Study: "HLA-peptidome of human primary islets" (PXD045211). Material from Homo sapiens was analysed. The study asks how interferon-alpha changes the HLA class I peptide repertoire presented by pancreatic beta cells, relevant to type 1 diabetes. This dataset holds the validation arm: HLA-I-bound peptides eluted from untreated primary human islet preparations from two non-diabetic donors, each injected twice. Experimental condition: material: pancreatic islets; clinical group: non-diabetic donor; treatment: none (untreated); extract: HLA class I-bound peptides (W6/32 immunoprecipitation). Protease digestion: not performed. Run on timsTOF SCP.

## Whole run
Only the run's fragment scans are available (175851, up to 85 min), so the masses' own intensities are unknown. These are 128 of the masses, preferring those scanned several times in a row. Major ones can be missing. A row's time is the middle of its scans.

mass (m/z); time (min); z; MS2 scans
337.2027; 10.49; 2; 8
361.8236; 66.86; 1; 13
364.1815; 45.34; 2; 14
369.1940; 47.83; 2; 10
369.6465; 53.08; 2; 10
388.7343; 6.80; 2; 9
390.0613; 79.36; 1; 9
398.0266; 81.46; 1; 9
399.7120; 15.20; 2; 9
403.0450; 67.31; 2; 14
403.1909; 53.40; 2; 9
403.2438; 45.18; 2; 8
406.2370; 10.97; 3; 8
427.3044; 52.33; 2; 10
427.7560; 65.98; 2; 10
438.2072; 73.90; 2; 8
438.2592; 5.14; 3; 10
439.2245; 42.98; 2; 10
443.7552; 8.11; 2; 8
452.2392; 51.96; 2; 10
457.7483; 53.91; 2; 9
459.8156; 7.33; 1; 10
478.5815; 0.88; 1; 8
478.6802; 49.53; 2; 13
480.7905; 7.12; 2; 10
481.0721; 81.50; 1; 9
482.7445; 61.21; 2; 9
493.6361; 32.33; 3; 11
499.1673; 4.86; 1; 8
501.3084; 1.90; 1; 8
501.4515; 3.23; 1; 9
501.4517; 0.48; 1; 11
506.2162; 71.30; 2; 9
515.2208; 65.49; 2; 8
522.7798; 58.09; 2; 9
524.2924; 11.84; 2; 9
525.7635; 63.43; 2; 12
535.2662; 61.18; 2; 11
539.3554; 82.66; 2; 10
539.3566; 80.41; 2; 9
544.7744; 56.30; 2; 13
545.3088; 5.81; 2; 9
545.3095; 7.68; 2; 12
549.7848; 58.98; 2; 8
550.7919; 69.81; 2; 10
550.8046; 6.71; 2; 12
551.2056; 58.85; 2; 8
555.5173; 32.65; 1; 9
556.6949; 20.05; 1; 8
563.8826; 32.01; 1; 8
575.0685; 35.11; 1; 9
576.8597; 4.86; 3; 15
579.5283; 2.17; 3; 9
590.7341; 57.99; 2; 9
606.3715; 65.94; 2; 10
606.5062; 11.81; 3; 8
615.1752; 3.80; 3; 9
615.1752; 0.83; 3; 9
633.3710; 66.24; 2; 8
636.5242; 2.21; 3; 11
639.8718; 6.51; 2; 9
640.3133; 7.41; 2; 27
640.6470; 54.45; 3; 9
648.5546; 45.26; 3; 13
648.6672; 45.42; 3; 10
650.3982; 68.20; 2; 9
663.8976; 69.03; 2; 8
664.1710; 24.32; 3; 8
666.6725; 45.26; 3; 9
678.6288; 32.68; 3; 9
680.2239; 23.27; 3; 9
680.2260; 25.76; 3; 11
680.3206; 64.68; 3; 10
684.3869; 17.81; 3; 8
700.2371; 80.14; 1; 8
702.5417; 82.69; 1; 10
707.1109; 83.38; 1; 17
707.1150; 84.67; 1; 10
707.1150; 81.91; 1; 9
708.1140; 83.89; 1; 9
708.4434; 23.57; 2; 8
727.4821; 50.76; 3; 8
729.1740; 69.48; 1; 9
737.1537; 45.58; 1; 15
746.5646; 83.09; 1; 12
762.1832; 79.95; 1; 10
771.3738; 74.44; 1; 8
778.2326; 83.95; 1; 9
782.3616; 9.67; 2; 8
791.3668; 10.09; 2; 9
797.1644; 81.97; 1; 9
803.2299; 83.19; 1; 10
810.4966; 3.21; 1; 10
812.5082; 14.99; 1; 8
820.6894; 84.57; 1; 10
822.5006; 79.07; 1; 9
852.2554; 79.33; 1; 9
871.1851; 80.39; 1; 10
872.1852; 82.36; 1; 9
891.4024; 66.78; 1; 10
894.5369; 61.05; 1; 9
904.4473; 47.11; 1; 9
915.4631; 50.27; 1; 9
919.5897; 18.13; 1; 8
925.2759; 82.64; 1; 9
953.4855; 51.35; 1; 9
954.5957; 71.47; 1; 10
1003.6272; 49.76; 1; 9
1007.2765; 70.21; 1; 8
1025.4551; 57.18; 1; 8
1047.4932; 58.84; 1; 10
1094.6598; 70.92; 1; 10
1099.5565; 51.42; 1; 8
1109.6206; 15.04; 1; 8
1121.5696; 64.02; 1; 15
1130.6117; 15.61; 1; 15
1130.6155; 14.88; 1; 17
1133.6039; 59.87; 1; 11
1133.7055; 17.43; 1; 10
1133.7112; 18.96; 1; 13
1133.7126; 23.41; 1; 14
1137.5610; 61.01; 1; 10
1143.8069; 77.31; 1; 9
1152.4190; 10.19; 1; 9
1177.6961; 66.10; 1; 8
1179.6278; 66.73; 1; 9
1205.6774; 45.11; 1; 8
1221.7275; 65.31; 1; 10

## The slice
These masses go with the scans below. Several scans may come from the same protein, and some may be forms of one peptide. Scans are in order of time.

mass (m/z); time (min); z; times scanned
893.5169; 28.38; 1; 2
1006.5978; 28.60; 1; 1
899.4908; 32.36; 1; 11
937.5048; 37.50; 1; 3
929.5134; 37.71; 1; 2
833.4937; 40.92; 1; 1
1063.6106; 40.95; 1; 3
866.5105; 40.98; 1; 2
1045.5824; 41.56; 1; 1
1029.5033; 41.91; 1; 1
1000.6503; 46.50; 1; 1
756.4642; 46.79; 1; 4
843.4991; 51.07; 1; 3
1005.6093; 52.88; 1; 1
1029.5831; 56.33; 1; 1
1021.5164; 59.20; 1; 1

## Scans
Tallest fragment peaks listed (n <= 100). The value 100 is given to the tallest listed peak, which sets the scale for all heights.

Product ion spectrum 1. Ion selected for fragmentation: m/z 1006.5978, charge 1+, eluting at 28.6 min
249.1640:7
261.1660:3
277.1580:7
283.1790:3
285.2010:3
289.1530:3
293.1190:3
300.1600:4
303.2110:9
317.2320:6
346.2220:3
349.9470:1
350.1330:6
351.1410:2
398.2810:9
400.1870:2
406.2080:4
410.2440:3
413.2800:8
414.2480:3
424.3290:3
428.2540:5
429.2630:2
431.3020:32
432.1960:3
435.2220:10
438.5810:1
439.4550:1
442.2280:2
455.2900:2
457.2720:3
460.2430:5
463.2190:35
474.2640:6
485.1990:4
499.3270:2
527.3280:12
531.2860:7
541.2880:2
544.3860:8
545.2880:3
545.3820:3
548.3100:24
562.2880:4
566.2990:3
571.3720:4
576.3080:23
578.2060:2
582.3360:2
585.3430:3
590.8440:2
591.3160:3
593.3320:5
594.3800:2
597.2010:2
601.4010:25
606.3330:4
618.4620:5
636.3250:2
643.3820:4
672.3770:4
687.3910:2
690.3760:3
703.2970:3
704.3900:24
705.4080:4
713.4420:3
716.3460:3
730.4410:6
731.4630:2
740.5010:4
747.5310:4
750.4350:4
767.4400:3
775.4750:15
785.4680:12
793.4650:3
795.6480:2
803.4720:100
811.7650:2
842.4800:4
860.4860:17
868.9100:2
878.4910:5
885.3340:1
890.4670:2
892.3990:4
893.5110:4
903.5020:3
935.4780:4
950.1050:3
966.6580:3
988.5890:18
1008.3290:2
Peak annotations: y3 at 303.2110; y4 at 431.3020; y5 at 544.3860; y6 at 601.4010; y7 at 730.4410; y8 at 893.5110; b2 at 277.1580; b3 at 406.2080; b4 at 463.2190; b5 at 576.3080; b6 at 704.3900; b7 at 803.4720; b8 at 860.4860; y7-NH3 at 713.4420; b6-NH3 at 687.3910; b7-H2O at 785.4680; b8-H2O at 842.4800; a2 at 249.1640; a4 at 435.2220; a5 at 548.3100; a7 at 775.4750; parent-H2O at 988.5890; internal-YE at 293.1190; internal-EGI at 300.1600; internal-YEG at 350.1330; internal-GIKV at 398.2810; internal-EGIK at 428.2540; internal-YEG isotope at 351.1410; internal-EGIK isotope at 429.2630; y5 isotope at 545.3820
Best hit: LYEGIKVGK [very strong]
Source protein: Protein SLC31A2 (SLC31A2, O15432)

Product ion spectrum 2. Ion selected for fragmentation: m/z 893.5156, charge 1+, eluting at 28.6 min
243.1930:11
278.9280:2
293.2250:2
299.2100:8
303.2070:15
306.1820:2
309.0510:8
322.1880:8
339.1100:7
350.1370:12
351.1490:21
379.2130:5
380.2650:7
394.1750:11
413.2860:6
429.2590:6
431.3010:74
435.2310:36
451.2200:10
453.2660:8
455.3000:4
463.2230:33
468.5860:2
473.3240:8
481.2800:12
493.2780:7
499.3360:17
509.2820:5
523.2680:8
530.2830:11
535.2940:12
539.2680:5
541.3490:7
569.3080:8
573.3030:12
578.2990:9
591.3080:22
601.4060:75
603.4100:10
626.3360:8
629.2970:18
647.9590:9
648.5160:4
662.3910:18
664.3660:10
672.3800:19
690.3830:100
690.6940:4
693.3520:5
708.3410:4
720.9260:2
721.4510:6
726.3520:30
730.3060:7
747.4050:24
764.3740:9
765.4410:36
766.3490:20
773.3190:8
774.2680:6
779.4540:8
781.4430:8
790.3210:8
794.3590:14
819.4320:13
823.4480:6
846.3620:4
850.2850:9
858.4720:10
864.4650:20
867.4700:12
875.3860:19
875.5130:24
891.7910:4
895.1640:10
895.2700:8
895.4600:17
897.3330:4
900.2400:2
Against scan 1, this peptide measures about 113.08 Da lighter. The peaks in common include scan 1's y3, y4 and y6. Shifted by that mass: that scan's b4 to 350.1370 (b3 here), b5 to 463.2230 (b4 here), b6 to 591.3080 (b5 here), b7 to 690.3830 (b6 here), b8 to 747.4050 (b7 here).
Peak annotations: y3 at 303.2070; y4 at 431.3010; y6 at 601.4060; b3 at 350.1370; b4 at 463.2230; b5 at 591.3080; b6 at 690.3830; b7 at 747.4050; y4-H2O at 413.2860; b5-H2O at 573.3030; b6-H2O at 672.3800; a4 at 435.2310; a6 at 662.3910; parent-H2O at 875.5130; internal-GIK at 299.2100
Best hit: YEGIKVGK [very strong]
Source protein: Protein SLC31A2 (SLC31A2, O15432)

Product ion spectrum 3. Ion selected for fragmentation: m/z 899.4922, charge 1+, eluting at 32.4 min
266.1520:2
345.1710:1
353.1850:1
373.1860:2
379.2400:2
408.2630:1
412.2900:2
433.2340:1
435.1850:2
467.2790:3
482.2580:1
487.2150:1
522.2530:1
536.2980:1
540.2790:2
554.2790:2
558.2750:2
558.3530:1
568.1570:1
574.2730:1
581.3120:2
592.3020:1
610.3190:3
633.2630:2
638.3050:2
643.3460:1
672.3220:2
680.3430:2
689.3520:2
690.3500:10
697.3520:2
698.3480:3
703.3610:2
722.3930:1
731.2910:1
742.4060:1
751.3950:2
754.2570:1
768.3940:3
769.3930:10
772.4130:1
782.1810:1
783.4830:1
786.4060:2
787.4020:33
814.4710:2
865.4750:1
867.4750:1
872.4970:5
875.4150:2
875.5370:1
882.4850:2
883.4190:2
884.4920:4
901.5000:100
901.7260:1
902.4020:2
Peak annotations: y7 at 592.3020; y8 at 689.3520; y9 at 786.4060; b4 at 379.2400; b7 at 610.3190; b8 at 697.3520; b9 at 768.3940; y7-H2O at 574.2730; parent-NH3 at 882.4850
Best hit: LPPASSGSAL [strong]
Source protein: Cullin-associated NEDD8-dissociated protein 1 (CAND1, Q86VP6)

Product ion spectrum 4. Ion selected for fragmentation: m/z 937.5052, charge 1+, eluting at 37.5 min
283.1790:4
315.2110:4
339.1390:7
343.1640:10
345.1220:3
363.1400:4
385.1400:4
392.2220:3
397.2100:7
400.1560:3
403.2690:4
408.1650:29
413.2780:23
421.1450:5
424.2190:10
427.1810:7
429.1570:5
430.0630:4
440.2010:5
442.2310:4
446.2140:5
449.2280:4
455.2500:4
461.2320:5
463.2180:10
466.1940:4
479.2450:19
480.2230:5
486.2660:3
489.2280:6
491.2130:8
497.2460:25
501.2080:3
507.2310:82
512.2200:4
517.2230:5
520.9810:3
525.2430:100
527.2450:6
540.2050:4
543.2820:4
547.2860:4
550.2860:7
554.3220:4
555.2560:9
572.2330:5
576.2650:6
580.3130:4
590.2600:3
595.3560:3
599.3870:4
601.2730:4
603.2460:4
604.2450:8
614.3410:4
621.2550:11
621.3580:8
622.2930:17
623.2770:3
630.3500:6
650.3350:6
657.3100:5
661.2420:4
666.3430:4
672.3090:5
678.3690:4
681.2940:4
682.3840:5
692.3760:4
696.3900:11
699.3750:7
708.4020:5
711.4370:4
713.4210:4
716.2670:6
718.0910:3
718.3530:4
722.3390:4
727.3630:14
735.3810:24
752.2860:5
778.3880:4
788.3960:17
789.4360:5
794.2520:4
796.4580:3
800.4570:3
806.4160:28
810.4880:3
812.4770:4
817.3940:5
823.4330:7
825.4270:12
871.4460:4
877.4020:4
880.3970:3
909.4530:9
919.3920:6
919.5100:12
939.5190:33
Peak annotations: y4 at 413.2780; y6 at 599.3870; y7 at 713.4210; y8 at 800.4570; b3 at 339.1390; b5 at 525.2430; b6 at 622.2930; b7 at 735.3810; b8 at 806.4160; y7-NH3 at 696.3900; b4-H2O at 408.1650; b5-H2O at 507.2310; b7-NH3 at 718.3530; b8-H2O at 788.3960; a5 at 497.2460; parent-H2O at 919.5100
Best hit: HSNSVPLAL [very strong]
Source protein: PAN2-PAN3 deadenylation complex subunit PAN3 (PAN3, Q58A45)

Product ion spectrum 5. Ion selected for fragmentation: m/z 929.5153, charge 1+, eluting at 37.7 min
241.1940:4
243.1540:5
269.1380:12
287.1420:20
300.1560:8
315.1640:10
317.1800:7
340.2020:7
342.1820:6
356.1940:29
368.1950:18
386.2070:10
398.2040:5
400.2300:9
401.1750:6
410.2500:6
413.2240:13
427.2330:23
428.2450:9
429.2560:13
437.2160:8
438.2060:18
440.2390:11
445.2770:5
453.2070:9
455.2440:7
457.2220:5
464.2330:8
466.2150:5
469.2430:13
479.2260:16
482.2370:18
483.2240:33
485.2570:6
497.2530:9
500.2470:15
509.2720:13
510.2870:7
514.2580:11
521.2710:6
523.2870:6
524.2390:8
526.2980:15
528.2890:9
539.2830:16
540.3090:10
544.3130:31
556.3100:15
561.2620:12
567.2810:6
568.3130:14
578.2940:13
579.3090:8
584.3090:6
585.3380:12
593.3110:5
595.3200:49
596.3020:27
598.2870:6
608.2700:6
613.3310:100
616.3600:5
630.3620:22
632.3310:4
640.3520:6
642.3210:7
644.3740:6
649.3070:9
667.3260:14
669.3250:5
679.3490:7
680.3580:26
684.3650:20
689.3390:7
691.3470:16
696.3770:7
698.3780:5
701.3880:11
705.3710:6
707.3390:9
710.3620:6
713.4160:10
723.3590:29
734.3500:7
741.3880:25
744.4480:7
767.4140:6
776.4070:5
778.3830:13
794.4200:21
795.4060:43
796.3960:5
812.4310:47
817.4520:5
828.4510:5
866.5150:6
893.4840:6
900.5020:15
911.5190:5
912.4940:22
Peak annotations: y3 at 317.1800; y5 at 544.3130; y7 at 744.4480; b3 at 287.1420; b4 at 386.2070; b5 at 500.2470; b6 at 613.3310; b7 at 741.3880; b8 at 812.4310; b4-H2O at 368.1950; b5-H2O at 482.2370; b5-NH3 at 483.2240; b6-H2O at 595.3200; b6-NH3 at 596.3020; b8-H2O at 794.4200; b8-NH3 at 795.4060; a6 at 585.3380; parent-H2O at 911.5190; parent-NH3 at 912.4940; internal-TVN at 315.1640; internal-NLQ at 356.1940; internal-NLQA at 427.2330; b8-NH3 isotope at 796.3960
Best hit: GQTVNLQAV [very strong]
Source protein: DNA-directed RNA polymerase I subunit RPA1 (POLR1A, O95602)

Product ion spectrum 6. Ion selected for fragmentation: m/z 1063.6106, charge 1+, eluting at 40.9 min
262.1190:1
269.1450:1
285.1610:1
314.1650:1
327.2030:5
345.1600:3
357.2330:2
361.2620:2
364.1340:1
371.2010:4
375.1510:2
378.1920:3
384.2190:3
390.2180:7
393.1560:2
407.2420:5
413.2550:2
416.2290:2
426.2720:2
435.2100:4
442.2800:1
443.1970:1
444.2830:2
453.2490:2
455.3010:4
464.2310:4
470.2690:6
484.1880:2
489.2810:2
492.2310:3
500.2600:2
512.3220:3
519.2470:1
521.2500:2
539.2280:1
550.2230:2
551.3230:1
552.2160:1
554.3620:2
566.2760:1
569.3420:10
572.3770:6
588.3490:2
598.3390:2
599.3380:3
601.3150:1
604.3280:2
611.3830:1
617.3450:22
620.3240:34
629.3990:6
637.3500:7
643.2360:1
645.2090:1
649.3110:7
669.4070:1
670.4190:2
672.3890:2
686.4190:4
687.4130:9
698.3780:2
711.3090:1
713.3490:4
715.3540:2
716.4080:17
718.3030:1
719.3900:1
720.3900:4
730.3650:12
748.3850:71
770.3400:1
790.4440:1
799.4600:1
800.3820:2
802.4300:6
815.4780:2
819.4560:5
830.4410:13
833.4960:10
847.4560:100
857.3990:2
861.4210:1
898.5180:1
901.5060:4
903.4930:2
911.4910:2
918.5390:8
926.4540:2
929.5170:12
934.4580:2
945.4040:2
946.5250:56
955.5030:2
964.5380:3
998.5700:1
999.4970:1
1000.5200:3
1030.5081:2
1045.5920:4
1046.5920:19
Peak annotations: y4 at 444.2830; y5 at 572.3770; y6 at 629.3990; y7 at 686.4190; y8 at 833.4960; y9 at 964.5380; b3 at 378.1920; b4 at 435.2100; b5 at 492.2310; b6 at 620.3240; b7 at 748.3850; b8 at 847.4560; b9 at 946.5250; y4-H2O at 426.2720; y7-NH3 at 669.4070; b7-H2O at 730.3650; b8-NH3 at 830.4410; a5 at 464.2310; a7 at 720.3900; a8 at 819.4560; a9 at 918.5390; parent-H2O at 1045.5920; parent-NH3 at 1046.5920; internal-FGG at 262.1190; internal-QVV at 327.2030; internal-GGKQ at 371.2010; internal-FGGK at 390.2180; internal-MFGG at 393.1560; internal-GKQV at 413.2550; internal-KQVV at 455.3010
Best hit: VMFGGKQVVV [very strong]
Source protein: S-adenosylhomocysteine hydrolase-like protein 1 (AHCYL1, O43865)

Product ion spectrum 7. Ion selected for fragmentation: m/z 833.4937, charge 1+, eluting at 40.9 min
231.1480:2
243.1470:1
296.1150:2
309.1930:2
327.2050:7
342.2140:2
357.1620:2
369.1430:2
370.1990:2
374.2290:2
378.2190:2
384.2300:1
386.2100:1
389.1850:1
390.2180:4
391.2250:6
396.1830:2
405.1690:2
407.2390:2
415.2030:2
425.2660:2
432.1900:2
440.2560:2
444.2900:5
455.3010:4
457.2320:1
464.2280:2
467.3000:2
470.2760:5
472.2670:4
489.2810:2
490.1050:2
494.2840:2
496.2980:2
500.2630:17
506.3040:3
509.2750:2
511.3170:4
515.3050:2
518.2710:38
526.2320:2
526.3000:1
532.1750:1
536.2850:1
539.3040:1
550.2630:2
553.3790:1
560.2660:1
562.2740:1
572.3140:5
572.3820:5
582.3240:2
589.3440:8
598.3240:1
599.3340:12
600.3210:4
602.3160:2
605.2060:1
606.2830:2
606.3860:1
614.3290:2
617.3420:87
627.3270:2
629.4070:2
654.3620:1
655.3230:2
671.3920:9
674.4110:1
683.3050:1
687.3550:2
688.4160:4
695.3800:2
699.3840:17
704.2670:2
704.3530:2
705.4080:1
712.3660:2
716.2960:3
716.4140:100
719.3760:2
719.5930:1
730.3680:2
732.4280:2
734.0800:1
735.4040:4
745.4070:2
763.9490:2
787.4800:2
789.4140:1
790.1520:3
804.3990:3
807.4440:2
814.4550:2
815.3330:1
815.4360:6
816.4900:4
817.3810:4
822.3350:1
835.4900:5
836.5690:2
Against scan 6, this peptide measures about 230.12 Da lighter. The peaks in common include scan 6's y4, y5 and y6. Moved by the same mass: scan 6's b7 to 518.2710 (b5 here), b8 to 617.3420 (b6 here), b9 to 716.4140 (b7 here).
Peak annotations: y4 at 444.2900; y5 at 572.3820; y6 at 629.4070; b4 at 390.2180; b5 at 518.2710; b6 at 617.3420; b7 at 716.4140; b5-H2O at 500.2630; b6-H2O at 599.3340; b6-NH3 at 600.3210; b7-NH3 at 699.3840; a6 at 589.3440; a7 at 688.4160; parent-NH3 at 816.4900; internal-GGK at 243.1470; internal-QVV at 327.2050; internal-KQVV at 455.3010
Best hit: FGGKQVVV [very strong]
Source protein: S-adenosylhomocysteine hydrolase-like protein 1 (AHCYL1, O43865) (or a close relative)

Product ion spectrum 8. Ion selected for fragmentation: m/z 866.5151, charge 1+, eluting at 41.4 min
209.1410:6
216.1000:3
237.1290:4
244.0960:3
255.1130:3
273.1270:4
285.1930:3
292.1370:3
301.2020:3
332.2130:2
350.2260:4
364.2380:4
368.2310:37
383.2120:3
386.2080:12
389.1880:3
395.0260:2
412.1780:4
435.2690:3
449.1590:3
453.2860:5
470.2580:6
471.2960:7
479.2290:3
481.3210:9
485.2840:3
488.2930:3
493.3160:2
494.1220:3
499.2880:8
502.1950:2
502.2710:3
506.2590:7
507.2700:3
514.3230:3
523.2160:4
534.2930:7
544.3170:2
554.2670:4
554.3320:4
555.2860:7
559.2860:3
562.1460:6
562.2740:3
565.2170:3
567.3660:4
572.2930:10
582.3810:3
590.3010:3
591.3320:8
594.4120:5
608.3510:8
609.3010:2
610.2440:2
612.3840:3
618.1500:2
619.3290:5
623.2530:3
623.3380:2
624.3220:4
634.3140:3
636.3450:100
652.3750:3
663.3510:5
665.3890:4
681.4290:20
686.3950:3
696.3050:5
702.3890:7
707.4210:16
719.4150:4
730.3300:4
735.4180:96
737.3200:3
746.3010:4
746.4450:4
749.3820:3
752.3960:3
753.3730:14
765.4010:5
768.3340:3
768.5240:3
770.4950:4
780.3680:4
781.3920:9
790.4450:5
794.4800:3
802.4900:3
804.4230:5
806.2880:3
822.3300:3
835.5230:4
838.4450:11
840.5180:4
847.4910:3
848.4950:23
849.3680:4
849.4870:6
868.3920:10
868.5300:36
Peak annotations: y3 at 368.2310; y4 at 481.3210; y5 at 594.4120; y6 at 681.4290; b3 at 273.1270; b4 at 386.2080; b5 at 499.2880; b6 at 636.3450; b7 at 735.4180; y3-H2O at 350.2260; b6-NH3 at 619.3290; a5 at 471.2960; a6 at 608.3510; a7 at 707.4210; parent-H2O at 848.4950; parent-NH3 at 849.4870; internal-QS at 216.1000; internal-LIH at 364.2380
Best hit: GQSLIHVI [very strong]
Source protein: Protein SLC31A2 (SLC31A2, O15432)

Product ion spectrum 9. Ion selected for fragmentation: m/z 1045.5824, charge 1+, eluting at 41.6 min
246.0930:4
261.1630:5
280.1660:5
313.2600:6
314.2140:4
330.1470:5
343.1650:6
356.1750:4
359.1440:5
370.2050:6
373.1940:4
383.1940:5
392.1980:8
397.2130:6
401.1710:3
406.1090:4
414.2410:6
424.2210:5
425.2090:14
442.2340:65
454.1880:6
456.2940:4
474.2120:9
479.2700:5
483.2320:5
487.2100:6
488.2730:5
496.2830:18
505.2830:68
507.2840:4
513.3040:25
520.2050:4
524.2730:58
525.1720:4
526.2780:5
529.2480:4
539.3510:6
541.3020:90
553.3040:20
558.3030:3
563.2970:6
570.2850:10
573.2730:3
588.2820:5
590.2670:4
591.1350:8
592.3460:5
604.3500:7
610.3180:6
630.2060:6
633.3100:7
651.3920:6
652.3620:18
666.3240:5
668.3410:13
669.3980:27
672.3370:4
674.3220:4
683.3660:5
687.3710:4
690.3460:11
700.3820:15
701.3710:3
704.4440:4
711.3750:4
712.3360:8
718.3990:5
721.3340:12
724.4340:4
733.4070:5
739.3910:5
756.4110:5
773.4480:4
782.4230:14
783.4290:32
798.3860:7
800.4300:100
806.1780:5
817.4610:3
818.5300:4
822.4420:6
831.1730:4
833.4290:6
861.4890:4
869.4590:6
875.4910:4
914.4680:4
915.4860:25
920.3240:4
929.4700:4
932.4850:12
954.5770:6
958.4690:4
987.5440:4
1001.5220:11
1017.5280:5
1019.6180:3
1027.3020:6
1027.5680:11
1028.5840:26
Peak annotations: y4 at 505.2830; y5 at 604.3500; y6 at 718.3990; y7 at 833.4290; b4 at 442.2340; b5 at 541.3020; b6 at 669.3980; b7 at 800.4300; b8 at 914.4680; y6-NH3 at 701.3710; y8-NH3 at 929.4700; b4-H2O at 424.2210; b4-NH3 at 425.2090; b5-NH3 at 524.2730; b6-H2O at 651.3920; b6-NH3 at 652.3620; b7-H2O at 782.4230; a4 at 414.2410; a5 at 513.3040; parent-H2O at 1027.5680; internal-MN at 246.0930; internal-LDN at 343.1650
Best hit: VLDNVKMNL [very strong]
Source protein: HEAT repeat-containing protein 3 (HEATR3, Q7Z4Q2)

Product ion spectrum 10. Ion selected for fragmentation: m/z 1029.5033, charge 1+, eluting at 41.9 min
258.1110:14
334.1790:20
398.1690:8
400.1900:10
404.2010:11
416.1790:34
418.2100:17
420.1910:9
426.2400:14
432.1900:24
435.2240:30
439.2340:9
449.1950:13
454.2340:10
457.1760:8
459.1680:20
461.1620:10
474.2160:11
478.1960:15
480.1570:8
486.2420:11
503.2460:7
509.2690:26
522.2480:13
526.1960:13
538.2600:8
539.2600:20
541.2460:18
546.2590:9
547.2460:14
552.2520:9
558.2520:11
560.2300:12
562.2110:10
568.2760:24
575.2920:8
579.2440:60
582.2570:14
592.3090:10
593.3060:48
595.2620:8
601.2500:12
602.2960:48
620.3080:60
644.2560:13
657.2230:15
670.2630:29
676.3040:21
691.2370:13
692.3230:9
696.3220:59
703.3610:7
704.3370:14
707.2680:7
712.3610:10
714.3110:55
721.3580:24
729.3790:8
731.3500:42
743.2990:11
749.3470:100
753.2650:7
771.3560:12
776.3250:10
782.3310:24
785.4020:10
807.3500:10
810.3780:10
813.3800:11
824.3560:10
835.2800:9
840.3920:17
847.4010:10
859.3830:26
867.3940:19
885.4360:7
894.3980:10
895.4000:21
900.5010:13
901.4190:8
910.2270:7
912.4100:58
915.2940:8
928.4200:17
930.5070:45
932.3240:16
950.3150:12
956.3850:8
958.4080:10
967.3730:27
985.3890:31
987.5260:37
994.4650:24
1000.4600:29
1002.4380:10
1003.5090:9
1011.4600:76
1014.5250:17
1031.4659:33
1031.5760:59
Peak annotations: y4 at 538.2600; y6 at 696.3220; y7 at 859.3830; b3 at 334.1790; b4 at 435.2240; b6 at 620.3080; b7 at 749.3470; b8 at 912.4100; b6-H2O at 602.2960; b8-H2O at 894.3980; a6 at 592.3090; a7 at 721.3580; internal-TGQE at 416.1790; internal-GQEY at 478.1960
Best hit: GLYTGQEYV [very strong]
Source protein: V-type proton ATPase 116 kDa subunit a 2 (ATP6V0A2, Q9Y487)

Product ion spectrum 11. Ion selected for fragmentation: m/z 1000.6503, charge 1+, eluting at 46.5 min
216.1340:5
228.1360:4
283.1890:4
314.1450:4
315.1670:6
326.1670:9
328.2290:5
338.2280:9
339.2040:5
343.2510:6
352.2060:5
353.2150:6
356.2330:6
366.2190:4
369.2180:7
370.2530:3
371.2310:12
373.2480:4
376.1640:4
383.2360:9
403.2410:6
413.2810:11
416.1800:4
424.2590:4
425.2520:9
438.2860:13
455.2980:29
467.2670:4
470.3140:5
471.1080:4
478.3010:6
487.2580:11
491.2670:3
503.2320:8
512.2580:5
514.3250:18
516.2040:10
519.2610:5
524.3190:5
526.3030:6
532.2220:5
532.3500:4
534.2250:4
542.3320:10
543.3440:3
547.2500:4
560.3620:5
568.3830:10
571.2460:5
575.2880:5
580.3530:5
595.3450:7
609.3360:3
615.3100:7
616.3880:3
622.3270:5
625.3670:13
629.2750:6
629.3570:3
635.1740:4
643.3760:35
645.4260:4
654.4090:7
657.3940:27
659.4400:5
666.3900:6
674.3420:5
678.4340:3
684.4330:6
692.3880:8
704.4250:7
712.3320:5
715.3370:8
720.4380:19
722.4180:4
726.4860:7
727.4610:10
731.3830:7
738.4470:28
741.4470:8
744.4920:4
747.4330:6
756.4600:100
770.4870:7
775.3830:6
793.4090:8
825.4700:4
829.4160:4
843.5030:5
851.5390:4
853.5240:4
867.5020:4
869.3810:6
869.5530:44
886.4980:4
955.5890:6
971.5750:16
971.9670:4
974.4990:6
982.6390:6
Peak annotations: y6 at 645.4260; y7 at 744.4920; b3 at 356.2330; b4 at 455.2980; b5 at 542.3320; b6 at 643.3760; b7 at 756.4600; b8 at 869.5530; y7-H2O at 726.4860; b4-NH3 at 438.2860; b5-H2O at 524.3190; b6-H2O at 625.3670; b7-H2O at 738.4470; b8-H2O at 851.5390; a3 at 328.2290; parent-H2O at 982.6390; b5 isotope at 543.3440
Best hit: KQVVSTLLI [very strong]
Source protein: DNA-directed RNA polymerase I subunit RPA1 (POLR1A, O95602)

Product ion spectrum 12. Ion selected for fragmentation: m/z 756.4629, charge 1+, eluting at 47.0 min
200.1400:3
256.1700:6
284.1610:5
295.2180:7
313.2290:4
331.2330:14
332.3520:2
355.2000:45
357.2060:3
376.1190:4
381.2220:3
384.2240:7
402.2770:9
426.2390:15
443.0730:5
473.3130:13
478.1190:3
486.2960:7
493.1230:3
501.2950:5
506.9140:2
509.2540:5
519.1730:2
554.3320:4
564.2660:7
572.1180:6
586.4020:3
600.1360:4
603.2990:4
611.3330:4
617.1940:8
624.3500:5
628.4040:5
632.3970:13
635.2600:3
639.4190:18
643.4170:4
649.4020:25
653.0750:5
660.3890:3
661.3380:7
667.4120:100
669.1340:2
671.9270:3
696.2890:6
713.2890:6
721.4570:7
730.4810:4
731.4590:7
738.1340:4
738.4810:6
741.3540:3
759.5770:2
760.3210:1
Peak annotations: y3 at 331.2330; y4 at 402.2770; y5 at 473.3130; y6 at 586.4020; y7 at 643.4170; b3 at 284.1610; b4 at 355.2000; b5 at 426.2390; b6 at 554.3320; b7 at 667.4120; y3-H2O at 313.2290; b7-H2O at 649.4020; a3 at 256.1700; a7 at 639.4190; internal-AK at 200.1400
Best hit: (ac)-AGIAAKLA [very strong]
Source protein: Calpain-2 catalytic subunit (CAPN2, P17655)

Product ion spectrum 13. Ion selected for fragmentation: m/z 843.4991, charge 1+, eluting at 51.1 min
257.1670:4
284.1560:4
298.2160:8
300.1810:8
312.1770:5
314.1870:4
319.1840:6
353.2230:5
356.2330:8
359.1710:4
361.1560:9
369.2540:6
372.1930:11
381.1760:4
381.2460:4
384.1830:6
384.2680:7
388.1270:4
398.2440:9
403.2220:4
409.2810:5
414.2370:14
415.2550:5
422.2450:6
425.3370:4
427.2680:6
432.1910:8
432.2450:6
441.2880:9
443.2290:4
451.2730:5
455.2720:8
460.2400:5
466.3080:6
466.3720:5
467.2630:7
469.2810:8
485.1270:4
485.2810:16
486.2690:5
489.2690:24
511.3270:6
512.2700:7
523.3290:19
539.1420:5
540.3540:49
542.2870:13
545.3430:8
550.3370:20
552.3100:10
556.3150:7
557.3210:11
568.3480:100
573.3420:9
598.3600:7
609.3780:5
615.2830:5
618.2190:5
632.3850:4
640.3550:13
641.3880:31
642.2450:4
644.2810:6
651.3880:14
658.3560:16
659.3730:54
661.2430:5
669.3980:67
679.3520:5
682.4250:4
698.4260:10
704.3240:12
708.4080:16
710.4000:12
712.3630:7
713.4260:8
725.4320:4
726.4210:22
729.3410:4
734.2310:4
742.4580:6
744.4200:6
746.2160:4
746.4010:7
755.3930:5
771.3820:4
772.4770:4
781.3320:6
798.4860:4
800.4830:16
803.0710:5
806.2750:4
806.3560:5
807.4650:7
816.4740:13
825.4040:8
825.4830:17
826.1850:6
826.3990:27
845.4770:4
Peak annotations: y5 at 432.2450; y6 at 489.2690; y8 at 659.3730; b6 at 469.2810; b7 at 568.3480; b8 at 669.3980; b9 at 726.4210; y5-H2O at 414.2370; b6-H2O at 451.2730; b7-H2O at 550.3370; b8-H2O at 651.3880; b9-H2O at 708.4080; a6 at 441.2880; a7 at 540.3540; a9 at 698.4260; parent-H2O at 825.4830
Best hit: ALGLGGVTGV [very strong]
Source protein: BAI1-associated protein 3 (BAIAP3, O94812)

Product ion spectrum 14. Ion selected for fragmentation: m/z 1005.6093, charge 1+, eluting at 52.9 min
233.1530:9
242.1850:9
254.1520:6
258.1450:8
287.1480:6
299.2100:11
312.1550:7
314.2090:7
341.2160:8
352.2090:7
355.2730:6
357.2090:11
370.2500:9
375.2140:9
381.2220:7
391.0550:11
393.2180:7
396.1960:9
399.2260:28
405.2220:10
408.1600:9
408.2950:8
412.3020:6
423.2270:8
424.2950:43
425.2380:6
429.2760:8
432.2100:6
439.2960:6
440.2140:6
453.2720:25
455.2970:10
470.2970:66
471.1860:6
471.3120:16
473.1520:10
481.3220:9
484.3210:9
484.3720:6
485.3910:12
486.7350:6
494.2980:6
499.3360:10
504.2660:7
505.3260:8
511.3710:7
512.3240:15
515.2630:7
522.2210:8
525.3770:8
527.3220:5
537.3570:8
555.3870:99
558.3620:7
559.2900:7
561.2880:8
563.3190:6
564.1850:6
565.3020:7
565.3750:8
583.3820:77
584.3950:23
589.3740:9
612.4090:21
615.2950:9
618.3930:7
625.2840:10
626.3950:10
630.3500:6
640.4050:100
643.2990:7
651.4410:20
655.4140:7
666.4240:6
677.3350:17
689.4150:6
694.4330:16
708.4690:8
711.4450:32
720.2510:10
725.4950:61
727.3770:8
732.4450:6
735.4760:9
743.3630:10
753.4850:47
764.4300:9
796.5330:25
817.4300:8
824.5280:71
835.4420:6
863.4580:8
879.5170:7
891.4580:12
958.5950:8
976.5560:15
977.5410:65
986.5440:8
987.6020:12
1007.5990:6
Peak annotations: y4 at 423.2270; y7 at 764.4300; b2 at 242.1850; b3 at 355.2730; b4 at 470.2970; b5 at 583.3820; b6 at 640.4050; b7 at 753.4850; b8 at 824.5280; b4-NH3 at 453.2720; b5-H2O at 565.3750; b7-H2O at 735.4760; a5 at 555.3870; a6 at 612.4090; a7 at 725.4950; a8 at 796.5330; parent-H2O at 987.6020; internal-LDIG at 399.2260; b5 isotope at 584.3950
Best hit: KILDIGLAY [strong]
Source protein: Vacuolar protein sorting-associated protein 41 homolog (VPS41, P49754)

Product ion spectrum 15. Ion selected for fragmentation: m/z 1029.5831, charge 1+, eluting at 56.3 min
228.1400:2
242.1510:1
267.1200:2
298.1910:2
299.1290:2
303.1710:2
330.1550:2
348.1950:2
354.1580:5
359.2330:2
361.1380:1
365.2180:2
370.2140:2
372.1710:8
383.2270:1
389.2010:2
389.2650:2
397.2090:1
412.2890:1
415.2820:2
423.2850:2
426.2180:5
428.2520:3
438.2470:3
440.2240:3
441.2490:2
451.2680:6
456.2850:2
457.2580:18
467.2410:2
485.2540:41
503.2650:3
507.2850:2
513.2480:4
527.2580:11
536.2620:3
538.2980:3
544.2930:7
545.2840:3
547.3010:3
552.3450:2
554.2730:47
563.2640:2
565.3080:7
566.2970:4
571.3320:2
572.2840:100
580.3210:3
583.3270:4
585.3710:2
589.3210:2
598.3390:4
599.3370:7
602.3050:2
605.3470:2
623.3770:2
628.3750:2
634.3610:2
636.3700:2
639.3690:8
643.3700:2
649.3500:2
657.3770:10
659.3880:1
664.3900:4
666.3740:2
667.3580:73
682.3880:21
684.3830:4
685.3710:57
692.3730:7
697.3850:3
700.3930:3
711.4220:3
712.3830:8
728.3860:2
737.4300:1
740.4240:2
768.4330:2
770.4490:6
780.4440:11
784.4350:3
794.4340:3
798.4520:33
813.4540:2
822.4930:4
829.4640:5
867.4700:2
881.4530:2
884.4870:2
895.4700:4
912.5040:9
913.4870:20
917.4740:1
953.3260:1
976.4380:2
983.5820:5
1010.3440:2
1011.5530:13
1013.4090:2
Peak annotations: y6 at 682.3880; y7 at 829.4640; b3 at 348.1950; b4 at 485.2540; b5 at 572.2840; b6 at 685.3710; b7 at 798.4520; b8 at 912.5040; y6-H2O at 664.3900; b4-H2O at 467.2410; b5-H2O at 554.2730; b6-H2O at 667.3580; b7-H2O at 780.4440; b8-NH3 at 895.4700; a4 at 457.2580; a5 at 544.2930; a6 at 657.3770; parent-H2O at 1011.5530; internal-LN at 228.1400; internal-FHS-H2O at 354.1580; internal-FHS at 372.1710; internal-SILN at 428.2520; internal-HSIL at 451.2680
Best hit: SLFHSILNV [very strong]
Source protein: BAI1-associated protein 3 (BAIAP3, O94812)

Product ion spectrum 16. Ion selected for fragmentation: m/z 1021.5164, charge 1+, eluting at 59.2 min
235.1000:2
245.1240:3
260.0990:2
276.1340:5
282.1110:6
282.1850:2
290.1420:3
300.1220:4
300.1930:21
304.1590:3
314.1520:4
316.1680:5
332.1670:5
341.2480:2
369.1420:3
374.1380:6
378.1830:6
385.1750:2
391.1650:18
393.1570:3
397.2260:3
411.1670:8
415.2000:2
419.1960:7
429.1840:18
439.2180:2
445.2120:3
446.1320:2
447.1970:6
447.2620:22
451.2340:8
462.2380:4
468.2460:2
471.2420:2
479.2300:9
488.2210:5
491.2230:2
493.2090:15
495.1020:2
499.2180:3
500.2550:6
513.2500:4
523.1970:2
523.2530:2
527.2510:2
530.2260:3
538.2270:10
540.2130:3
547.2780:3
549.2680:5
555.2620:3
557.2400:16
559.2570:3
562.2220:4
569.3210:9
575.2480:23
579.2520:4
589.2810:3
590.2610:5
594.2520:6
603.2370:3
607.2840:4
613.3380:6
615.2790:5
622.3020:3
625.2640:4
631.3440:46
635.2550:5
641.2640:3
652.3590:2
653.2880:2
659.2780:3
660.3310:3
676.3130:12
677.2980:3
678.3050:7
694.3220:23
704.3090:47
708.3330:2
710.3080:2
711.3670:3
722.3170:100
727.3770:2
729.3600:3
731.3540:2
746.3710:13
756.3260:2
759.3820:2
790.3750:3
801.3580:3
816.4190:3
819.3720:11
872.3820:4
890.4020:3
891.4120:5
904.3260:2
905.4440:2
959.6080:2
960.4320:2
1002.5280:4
Peak annotations: y3 at 300.1930; y4 at 447.2620; y6 at 631.3440; y7 at 746.3710; b2 at 276.1340; b3 at 391.1650; b4 at 488.2210; b5 at 575.2480; b6 at 722.3170; b7 at 819.3720; b8 at 890.4020; y3-H2O at 282.1850; y6-H2O at 613.3380; b5-H2O at 557.2400; b6-H2O at 704.3090; b7-H2O at 801.3580; b8-H2O at 872.3820; a6 at 694.3220; internal-DPS-H2O at 282.1110; internal-DPS at 300.1220; internal-PSF-H2O at 314.1520; internal-FPA at 316.1680; internal-PSF at 332.1670; internal-PSFPA at 500.2550
Best hit: FQDPSFPAI [very strong]
Source protein: Calpain-2 catalytic subunit (CAPN2, P17655)

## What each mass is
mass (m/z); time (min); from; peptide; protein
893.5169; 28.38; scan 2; YEGIKVGK; SLC31A2
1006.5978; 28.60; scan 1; LYEGIKVGK; SLC31A2
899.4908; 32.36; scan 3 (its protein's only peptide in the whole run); LPPASSGSAL; CAND1 (rests on one peptide)
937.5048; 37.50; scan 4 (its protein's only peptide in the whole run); HSNSVPLAL; PAN3 (rests on one peptide)
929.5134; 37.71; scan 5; GQTVNLQAV; POLR1A
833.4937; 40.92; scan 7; FGGKQVVV; AHCYL1 (or a close relative)
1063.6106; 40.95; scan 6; VMFGGKQVVV; AHCYL1
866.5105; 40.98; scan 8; GQSLIHVI; SLC31A2
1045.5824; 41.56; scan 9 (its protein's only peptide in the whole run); VLDNVKMNL; HEATR3 (rests on one peptide)
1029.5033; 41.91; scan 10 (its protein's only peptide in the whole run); GLYTGQEYV; ATP6V0A2 (rests on one peptide)
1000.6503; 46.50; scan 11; KQVVSTLLI; POLR1A
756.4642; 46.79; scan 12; (ac)-AGIAAKLA; CAPN2
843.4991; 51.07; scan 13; ALGLGGVTGV; BAIAP3
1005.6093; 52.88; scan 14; KILDIGLAY; VPS41
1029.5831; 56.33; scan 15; SLFHSILNV; BAIAP3
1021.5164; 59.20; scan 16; FQDPSFPAI; CAPN2

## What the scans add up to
- Scans 1, 2 and 8: 3 peptides of Protein SLC31A2 (SLC31A2, O15432). These scans cover residues 39-47 and 95-102 of its 143 residues.
- Scans 5 and 11: 2 peptides of DNA-directed RNA polymerase I subunit RPA1 (POLR1A, O95602). These scans cover residues 323-331 and 685-693 of its 1720 residues.
- Scans 6 and 7: 2 peptides of S-adenosylhomocysteine hydrolase-like protein 1 (AHCYL1, O43865). These scans cover residues 307-316 of its 530 residues. 1 of the peptides could also come from a close relative.
- Scans 12 and 16: 2 peptides of Calpain-2 catalytic subunit (CAPN2, P17655). These scans cover residues 2-9 and 46-54 of its 700 residues.
- Scans 13 and 15: 2 peptides of BAI1-associated protein 3 (BAIAP3, O94812). These scans cover residues 617-625 and 1119-1128 of its 1187 residues.